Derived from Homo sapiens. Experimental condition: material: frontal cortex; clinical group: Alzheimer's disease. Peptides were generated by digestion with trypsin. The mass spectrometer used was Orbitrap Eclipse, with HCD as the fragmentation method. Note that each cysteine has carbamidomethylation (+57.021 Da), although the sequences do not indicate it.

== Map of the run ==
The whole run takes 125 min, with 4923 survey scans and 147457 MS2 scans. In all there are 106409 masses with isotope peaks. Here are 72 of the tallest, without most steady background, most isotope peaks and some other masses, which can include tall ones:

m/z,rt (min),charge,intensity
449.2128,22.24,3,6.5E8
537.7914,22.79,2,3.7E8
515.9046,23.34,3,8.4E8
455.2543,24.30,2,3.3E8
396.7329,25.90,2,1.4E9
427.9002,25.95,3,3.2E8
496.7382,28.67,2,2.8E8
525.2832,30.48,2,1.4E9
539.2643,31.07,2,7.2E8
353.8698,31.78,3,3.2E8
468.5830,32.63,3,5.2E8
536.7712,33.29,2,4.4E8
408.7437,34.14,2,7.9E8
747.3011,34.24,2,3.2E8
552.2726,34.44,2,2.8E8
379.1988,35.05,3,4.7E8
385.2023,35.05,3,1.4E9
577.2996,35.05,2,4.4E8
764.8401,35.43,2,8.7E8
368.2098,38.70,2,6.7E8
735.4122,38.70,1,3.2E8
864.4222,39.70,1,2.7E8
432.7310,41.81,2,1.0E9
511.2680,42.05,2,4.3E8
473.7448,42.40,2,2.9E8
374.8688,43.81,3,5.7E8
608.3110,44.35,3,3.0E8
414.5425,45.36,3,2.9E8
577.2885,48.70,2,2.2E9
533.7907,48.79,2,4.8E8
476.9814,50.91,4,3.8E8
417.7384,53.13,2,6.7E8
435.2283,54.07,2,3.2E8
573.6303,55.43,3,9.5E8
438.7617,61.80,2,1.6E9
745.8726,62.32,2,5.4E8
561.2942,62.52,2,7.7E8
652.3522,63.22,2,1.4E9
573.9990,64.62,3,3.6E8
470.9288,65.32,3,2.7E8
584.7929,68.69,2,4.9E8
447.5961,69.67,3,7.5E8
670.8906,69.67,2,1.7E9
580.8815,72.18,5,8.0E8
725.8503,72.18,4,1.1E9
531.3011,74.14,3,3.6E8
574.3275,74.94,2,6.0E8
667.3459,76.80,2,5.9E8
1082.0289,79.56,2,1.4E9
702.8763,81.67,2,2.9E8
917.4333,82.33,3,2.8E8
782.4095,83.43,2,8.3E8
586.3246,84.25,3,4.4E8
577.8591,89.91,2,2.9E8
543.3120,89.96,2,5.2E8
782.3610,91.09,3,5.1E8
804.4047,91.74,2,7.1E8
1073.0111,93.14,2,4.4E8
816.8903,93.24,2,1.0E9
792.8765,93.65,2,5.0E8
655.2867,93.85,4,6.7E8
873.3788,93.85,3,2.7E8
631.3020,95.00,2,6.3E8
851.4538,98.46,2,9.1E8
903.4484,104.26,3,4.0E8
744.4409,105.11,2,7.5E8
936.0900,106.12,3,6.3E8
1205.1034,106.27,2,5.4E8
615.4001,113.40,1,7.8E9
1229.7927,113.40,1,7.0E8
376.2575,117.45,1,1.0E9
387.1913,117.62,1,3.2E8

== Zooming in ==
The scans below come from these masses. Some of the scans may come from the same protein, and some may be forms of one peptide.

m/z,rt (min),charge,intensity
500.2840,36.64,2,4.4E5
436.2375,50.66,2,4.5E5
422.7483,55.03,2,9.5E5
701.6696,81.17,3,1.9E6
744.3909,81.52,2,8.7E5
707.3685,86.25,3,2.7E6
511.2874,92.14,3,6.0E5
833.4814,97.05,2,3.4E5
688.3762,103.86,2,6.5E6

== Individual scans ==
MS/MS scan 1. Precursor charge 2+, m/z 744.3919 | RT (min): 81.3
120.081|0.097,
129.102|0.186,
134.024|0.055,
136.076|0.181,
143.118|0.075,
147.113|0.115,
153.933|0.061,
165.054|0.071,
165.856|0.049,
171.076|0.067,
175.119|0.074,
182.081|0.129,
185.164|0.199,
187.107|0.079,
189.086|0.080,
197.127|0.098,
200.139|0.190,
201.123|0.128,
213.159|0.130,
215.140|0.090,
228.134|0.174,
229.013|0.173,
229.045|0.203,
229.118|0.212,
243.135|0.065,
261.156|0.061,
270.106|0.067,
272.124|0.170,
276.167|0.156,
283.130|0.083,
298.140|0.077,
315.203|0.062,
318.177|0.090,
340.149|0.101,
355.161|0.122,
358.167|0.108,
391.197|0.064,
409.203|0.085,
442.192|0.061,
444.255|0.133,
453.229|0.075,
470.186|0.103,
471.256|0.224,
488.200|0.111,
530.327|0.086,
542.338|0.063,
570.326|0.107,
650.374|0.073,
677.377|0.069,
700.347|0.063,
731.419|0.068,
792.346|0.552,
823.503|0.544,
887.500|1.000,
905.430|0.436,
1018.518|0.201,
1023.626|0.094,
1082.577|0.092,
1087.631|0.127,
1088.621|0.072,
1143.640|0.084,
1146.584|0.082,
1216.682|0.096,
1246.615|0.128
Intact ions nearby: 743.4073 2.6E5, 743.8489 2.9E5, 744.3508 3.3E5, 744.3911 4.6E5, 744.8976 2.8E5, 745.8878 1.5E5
Ions assigned: 147.113 [y1 +K] | 261.156 [y2 +N] | 318.177 [y3 +G] | 530.327 [y5 +LV] | 887.500 [y8 +PIM[Oxidation]] | 444.255 [y8^2] | 1087.631 [y10 +SI] | 272.124 [b3 +GDV] | 488.200 [b5 +ES] | 129.102 [y1-H2O] | 823.503 [y8-CH4SO] | 1023.626 [y10-CH4SO] | 470.186 [b5-H2O]
Best match: GDVESIPIM[Oxidation]LVGNK (confidence 0.99)

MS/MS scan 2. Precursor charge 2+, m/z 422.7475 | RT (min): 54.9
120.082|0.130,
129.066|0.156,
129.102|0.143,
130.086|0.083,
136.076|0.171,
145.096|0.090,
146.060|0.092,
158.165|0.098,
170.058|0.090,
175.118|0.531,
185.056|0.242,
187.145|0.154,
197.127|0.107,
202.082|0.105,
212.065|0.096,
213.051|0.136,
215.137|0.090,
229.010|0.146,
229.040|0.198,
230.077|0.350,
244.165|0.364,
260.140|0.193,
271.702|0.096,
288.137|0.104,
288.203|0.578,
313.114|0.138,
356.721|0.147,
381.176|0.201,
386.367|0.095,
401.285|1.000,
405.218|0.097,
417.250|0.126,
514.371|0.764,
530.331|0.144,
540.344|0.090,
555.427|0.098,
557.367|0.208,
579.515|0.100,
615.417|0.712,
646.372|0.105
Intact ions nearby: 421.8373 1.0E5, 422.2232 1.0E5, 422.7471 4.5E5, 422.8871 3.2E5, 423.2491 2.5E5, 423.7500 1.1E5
Ions assigned: 175.118 [y1 +R] | 288.203 [y2 +L] | 401.285 [y3 +L] | 514.371 [y4 +L] | 615.417 [y5 +T] | 230.077 [b2 +DN] | 356.721 [y6-NH3^2] | 212.065 [b2-H2O] | 213.051 [b2-NH3] | 313.114 [b3-H2O] | 202.082 [a2] | 187.145 [internal TL-CO] | 197.127 [internal TL-H2O] | 215.137 [internal TL]
Best match: DNTLLLR (confidence 0.99)

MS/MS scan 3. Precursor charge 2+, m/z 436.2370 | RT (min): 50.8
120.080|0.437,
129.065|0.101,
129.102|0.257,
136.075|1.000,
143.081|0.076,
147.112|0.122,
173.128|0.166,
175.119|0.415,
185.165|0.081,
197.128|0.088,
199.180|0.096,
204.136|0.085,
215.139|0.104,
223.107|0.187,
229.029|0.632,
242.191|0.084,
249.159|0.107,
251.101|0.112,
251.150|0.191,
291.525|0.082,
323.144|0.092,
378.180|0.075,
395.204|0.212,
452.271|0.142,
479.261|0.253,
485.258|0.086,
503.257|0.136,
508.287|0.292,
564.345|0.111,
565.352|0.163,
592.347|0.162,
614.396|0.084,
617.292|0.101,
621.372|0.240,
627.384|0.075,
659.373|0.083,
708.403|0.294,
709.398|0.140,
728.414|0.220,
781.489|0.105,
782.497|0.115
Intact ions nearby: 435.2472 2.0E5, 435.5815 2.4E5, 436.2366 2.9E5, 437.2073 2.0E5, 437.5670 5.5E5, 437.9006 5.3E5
Ions assigned: 175.119 [y1 +R] | 395.204 [y3 +YG] | 508.287 [y4 +I] | 621.372 [y5 +I] | 708.403 [y6 +S] | 251.101 [b2 +YS] | 378.180 [y3-NH3] | 223.107 [a2] | 136.075 [immonium Y]
Best match: YSIIYGR (confidence 0.99)

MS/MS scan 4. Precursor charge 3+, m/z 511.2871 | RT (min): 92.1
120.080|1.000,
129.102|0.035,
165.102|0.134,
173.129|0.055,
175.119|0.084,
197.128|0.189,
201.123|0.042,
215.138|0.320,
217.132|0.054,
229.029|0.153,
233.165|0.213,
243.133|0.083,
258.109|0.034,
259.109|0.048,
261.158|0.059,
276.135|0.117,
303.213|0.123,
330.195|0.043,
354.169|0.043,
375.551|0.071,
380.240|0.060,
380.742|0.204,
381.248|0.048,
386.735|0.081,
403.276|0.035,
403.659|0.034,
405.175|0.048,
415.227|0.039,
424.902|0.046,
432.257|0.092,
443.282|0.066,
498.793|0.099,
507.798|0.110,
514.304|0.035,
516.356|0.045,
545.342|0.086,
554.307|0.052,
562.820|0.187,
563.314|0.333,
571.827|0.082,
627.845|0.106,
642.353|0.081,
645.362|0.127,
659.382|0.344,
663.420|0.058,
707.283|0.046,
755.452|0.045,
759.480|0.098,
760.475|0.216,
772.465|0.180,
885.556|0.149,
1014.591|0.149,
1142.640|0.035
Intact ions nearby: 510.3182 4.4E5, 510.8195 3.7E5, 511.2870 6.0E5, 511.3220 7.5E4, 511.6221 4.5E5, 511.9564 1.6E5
Ions assigned: 175.119 [y1 +R] | 303.213 [y2 +K] | 432.257 [y3 +E] | 545.342 [y4 +L] | 659.382 [y5 +N] | 330.195 [y5^2] | 772.465 [y6 +L] | 386.735 [y6^2] | 885.556 [y7 +L] | 443.282 [y7^2] | 1014.591 [y8 +E] | 507.798 [y8^2] | 1142.640 [y9 +Q] | 571.827 [y9^2] | 645.362 [y10^2 +F] | 243.133 [b2 +EL] | 415.227 [y3-NH3] | 642.353 [y5-NH3] | 498.793 [y8-H2O^2] | 562.820 [y9-H2O^2] | 563.314 [y9-NH3^2] | 215.138 [a2] | 233.165 [internal LF-CO] | 258.109 [internal QE] | 261.158 [internal LF] | 276.135 [internal FQ] | 405.175 [internal FQE] | 120.080 [immonium F]
Best match: ELFQELLNLEKR (confidence 0.99)

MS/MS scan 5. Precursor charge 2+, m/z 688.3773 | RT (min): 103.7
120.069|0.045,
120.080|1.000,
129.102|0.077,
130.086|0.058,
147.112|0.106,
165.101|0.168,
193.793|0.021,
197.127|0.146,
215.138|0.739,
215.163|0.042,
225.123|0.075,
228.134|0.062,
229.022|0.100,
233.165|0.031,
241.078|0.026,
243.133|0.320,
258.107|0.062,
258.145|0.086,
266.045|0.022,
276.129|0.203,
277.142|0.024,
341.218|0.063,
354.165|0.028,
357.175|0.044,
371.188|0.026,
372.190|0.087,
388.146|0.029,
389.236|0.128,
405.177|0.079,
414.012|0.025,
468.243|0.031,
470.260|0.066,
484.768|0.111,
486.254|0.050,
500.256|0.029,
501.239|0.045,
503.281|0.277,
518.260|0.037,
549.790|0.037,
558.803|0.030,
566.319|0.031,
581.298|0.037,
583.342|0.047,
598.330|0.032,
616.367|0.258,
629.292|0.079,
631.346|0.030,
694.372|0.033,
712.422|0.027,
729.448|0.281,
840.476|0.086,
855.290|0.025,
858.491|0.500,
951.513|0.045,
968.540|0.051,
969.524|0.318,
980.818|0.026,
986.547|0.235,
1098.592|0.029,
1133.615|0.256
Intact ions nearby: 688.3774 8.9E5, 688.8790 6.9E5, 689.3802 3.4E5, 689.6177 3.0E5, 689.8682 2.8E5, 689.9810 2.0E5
Relative to scan 4, the neutral mass is about 156.10 Da lighter. The peaks in common include that scan's b2. Shifted by that mass: scan 4's y2 to 147.112 (y1 here), y4 to 389.236 (y3 here), y5 to 503.281 (y4 here), y6 to 616.367 (y5 here), y7 to 729.448 (y6 here).
Ions assigned: 147.112 [y1 +K] | 389.236 [y3 +LE] | 503.281 [y4 +N] | 616.367 [y5 +L] | 729.448 [y6 +L] | 858.491 [y7 +E] | 986.547 [y8 +Q] | 1133.615 [y9 +F] | 243.133 [b2 +EL] | 518.260 [b4 +FQ] | 129.102 [y1-H2O] | 130.086 [y1-NH3] | 258.145 [y2-H2O] | 486.254 [y4-NH3] | 712.422 [y6-NH3] | 840.476 [y7-H2O] | 968.540 [y8-H2O] | 969.524 [y8-NH3] | 484.768 [y8-H2O^2] | 558.803 [y9-NH3^2] | 225.123 [b2-H2O] | 372.190 [b3-H2O] | 629.292 [b5-H2O] | 215.138 [a2] | 228.134 [internal LN] | 258.107 [internal QE] | 341.218 [internal LLN] | 357.175 [internal NLE] | 371.188 [internal QEL] | 405.177 [internal FQE] | 470.260 [internal ELLN] | 120.080 [immonium F]
Best match: ELFQELLNLEK (confidence 0.99)

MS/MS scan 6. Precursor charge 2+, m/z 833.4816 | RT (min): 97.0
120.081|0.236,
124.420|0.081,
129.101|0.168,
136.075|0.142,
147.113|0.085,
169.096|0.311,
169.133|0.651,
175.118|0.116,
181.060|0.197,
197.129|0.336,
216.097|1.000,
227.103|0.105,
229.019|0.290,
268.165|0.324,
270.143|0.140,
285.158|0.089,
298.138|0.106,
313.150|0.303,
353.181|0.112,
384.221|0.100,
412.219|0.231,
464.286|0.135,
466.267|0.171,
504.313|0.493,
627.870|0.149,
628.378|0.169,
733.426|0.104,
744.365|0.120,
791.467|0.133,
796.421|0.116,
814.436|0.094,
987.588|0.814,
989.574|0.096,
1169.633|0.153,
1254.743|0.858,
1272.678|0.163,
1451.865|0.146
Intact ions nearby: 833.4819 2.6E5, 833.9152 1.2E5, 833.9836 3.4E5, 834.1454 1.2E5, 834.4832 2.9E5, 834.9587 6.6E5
Ions assigned: 147.113 [y1 +K] | 504.313 [y4 +PLF] | 791.467 [y7 +SSI] | 987.588 [y9 +PV] | 1254.743 [y12 +PAV] | 627.870 [y12^2] | 216.097 [b2 +SQ] | 313.150 [b3 +P] | 412.219 [b4 +V] | 129.101 [y1-H2O] | 285.158 [a3] | 384.221 [a4] | 169.096 [internal PA] | 169.133 [internal PV-CO] | 197.129 [internal PV] | 268.165 [internal VPA] | 464.286 [internal PVPAV] | 120.081 [immonium F]
Best match: SQPVPAVPVSSIPLFK (confidence 0.90)

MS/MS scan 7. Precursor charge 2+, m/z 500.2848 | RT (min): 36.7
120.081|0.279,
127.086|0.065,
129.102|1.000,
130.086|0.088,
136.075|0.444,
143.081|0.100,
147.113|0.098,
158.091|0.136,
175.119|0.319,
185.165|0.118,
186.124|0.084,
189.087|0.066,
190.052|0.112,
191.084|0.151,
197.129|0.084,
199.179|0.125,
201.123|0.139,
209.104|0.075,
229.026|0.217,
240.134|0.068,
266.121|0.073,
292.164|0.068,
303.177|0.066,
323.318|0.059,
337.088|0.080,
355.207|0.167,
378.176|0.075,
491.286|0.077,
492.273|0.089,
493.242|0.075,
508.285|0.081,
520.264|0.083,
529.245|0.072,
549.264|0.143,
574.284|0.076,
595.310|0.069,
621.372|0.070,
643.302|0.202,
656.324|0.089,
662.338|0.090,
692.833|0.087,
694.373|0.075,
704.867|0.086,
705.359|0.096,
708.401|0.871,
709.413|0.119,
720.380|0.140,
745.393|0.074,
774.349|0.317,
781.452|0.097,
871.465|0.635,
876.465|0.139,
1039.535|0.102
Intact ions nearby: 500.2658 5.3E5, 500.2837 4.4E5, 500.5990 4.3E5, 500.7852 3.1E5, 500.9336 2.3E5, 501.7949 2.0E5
Against scan 3, this peptide measures about 128.10 Da heavier. The peaks in common include that scan's y1, y4, y5 and y6.
Ions assigned: 175.119 [y1 +R] | 508.285 [y4 +IYG] | 621.372 [y5 +I] | 708.401 [y6 +S] | 871.465 [y7 +Y] | 292.164 [b2 +KY] | 158.091 [y1-NH3] | 378.176 [y3-NH3] | 136.075 [immonium Y]
Best match: KYSIIYGR (confidence 0.99)

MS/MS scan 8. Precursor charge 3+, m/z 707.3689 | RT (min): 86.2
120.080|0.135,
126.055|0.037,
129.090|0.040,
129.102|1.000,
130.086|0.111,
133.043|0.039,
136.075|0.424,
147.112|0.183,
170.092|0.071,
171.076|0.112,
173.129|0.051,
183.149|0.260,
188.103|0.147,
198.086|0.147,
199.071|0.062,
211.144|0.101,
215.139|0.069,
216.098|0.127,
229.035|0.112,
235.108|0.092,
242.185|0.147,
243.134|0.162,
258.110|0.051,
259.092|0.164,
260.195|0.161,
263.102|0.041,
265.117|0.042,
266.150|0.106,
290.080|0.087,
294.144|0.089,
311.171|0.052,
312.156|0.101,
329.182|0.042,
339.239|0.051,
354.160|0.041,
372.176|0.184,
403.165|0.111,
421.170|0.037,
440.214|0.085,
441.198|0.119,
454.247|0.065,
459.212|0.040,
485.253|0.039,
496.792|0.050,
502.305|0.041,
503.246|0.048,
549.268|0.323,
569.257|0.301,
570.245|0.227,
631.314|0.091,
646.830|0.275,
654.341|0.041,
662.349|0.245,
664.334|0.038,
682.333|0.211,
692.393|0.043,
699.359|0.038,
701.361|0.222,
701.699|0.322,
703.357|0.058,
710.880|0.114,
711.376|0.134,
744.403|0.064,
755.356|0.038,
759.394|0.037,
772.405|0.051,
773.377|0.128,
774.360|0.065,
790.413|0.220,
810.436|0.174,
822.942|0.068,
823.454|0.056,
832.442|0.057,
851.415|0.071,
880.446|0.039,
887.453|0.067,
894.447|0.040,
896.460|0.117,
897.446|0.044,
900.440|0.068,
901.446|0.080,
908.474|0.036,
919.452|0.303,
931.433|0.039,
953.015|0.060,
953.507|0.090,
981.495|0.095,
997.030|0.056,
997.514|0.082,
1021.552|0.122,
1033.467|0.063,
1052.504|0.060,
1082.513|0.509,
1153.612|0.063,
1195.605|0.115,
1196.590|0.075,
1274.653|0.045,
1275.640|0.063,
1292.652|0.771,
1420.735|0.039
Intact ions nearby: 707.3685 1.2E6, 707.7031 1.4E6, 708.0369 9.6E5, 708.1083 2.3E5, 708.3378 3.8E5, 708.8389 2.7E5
Ions assigned: 147.112 [y1 +K] | 260.195 [y2 +I] | 549.268 [y4 +CE] | 662.349 [y5 +I] | 790.413 [y6 +Q] | 919.452 [y7 +E] | 1082.513 [y8 +Y] | 1195.605 [y9 +I] | 1292.652 [y10 +P] | 646.830 [y10^2] | 1420.735 [y11 +K] | 710.880 [y11^2] | 896.460 [y14^2 +EEL] | 953.015 [y15^2 +L] | 216.098 [b2 +QS] | 329.182 [b3 +L] | 129.102 [y1-H2O] | 130.086 [y1-NH3] | 242.185 [y2-H2O] | 772.405 [y6-H2O] | 773.377 [y6-NH3] | 901.446 [y7-H2O] | 1274.653 [y10-H2O] | 1275.640 [y10-NH3] | 822.942 [y13-H2O^2] | 887.453 [y14-H2O^2] | 198.086 [b2-H2O] | 199.071 [b2-NH3] | 311.171 [b3-H2O] | 312.156 [b3-NH3] | 440.214 [b4-H2O] | 441.198 [b4-NH3] | 569.257 [b5-H2O] | 570.245 [b5-NH3] | 682.333 [b6-H2O] | 810.436 [b7-H2O] | 908.474 [b8-NH3] | 454.247 [b8-H2O^2] | 1021.552 [b9-NH3] | 188.103 [a2] | 701.361 [precursor-H2O^3] | 701.699 [precursor-NH3^3] | 183.149 [internal PI-CO] | 211.144 [internal PI] | 215.139 [internal LE-CO] | 243.134 [internal LE] | 258.110 [internal EQ] | 259.092 [internal EE] | 290.080 [internal CE] | 339.239 [internal LKP] | 372.176 [internal LEE] | 403.165 [internal ICE] | 421.170 [internal YEQ] | 502.305 [internal KPIY] | 503.246 [internal PIYE] | 133.043 [immonium C(cam)] | 136.075 [immonium Y] | 711.376 [y11^2 iso1]
Best match: QSLEELKPIYEQICEIK (confidence 0.99)

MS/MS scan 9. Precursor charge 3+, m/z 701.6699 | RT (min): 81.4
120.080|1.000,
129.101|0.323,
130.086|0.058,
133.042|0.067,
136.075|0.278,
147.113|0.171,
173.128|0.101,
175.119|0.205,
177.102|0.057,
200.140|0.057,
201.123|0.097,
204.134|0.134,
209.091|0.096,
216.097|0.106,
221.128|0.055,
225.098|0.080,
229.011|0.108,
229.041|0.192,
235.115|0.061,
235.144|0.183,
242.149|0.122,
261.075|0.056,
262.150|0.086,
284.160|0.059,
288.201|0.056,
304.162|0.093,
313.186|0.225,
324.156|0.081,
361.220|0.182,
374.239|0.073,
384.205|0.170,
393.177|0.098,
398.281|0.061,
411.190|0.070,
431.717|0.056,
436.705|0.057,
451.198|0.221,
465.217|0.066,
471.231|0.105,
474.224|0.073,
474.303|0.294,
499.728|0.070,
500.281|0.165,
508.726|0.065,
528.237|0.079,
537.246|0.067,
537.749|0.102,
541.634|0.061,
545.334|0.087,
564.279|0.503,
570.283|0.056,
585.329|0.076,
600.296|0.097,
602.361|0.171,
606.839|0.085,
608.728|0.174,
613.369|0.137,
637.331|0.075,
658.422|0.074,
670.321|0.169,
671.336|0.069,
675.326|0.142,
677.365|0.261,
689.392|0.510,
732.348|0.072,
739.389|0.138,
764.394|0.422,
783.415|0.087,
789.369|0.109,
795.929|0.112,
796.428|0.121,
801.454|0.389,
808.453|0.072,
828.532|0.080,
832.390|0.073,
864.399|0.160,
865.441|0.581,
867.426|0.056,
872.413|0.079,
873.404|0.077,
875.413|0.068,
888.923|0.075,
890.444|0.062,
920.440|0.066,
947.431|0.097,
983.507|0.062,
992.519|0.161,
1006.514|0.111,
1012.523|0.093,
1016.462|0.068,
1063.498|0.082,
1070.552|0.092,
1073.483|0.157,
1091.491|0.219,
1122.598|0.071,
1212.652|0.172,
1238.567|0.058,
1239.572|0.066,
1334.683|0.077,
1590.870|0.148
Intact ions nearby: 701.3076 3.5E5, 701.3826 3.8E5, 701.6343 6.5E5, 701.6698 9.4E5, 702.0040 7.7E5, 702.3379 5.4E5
Ions assigned: no ion series assigned
Best match: unidentified
Seems to contain ions of: KKPDPLEIGYQAHLPPESLSQLVSR, charge 4, m/z 701.38; its peaks: 175.119 [y1] | 262.150 [y2] | 361.220 [y3] | 474.303 [y4] | 602.361 [y5] | 689.392 [y6] | 808.453 [b7] | 1212.652 [y11] | 1590.870 [b14]

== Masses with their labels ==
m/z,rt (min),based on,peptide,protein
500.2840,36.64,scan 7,KYSIIYGR,NAB2
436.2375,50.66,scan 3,YSIIYGR,NAB2
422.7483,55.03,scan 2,DNTLLLR,NAB2
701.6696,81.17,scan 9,unknown,-
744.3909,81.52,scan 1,GDVESIPIM[Oxidation]LVGNK,DIRAS2
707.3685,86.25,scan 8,QSLEELKPIYEQICEIK,DIRAS2
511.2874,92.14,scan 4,ELFQELLNLEKR,DIRAS2
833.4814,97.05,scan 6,SQPVPAVPVSSIPLFK,NAB2
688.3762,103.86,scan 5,ELFQELLNLEK,DIRAS2

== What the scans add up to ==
- Scans 1, 4, 5 and 8: 4 peptides of GTP-binding protein Di-Ras2 (DIRAS2, Q96HU8). These scans cover residues 92-122 and 160-171 of its 199 residues.
- Scans 2, 3, 6 and 7: 4 peptides of NGFI-A-binding protein 2 (NAB2, Q15742). These scans cover residues 114-129, 297-304 and 333-339 of its 525 residues.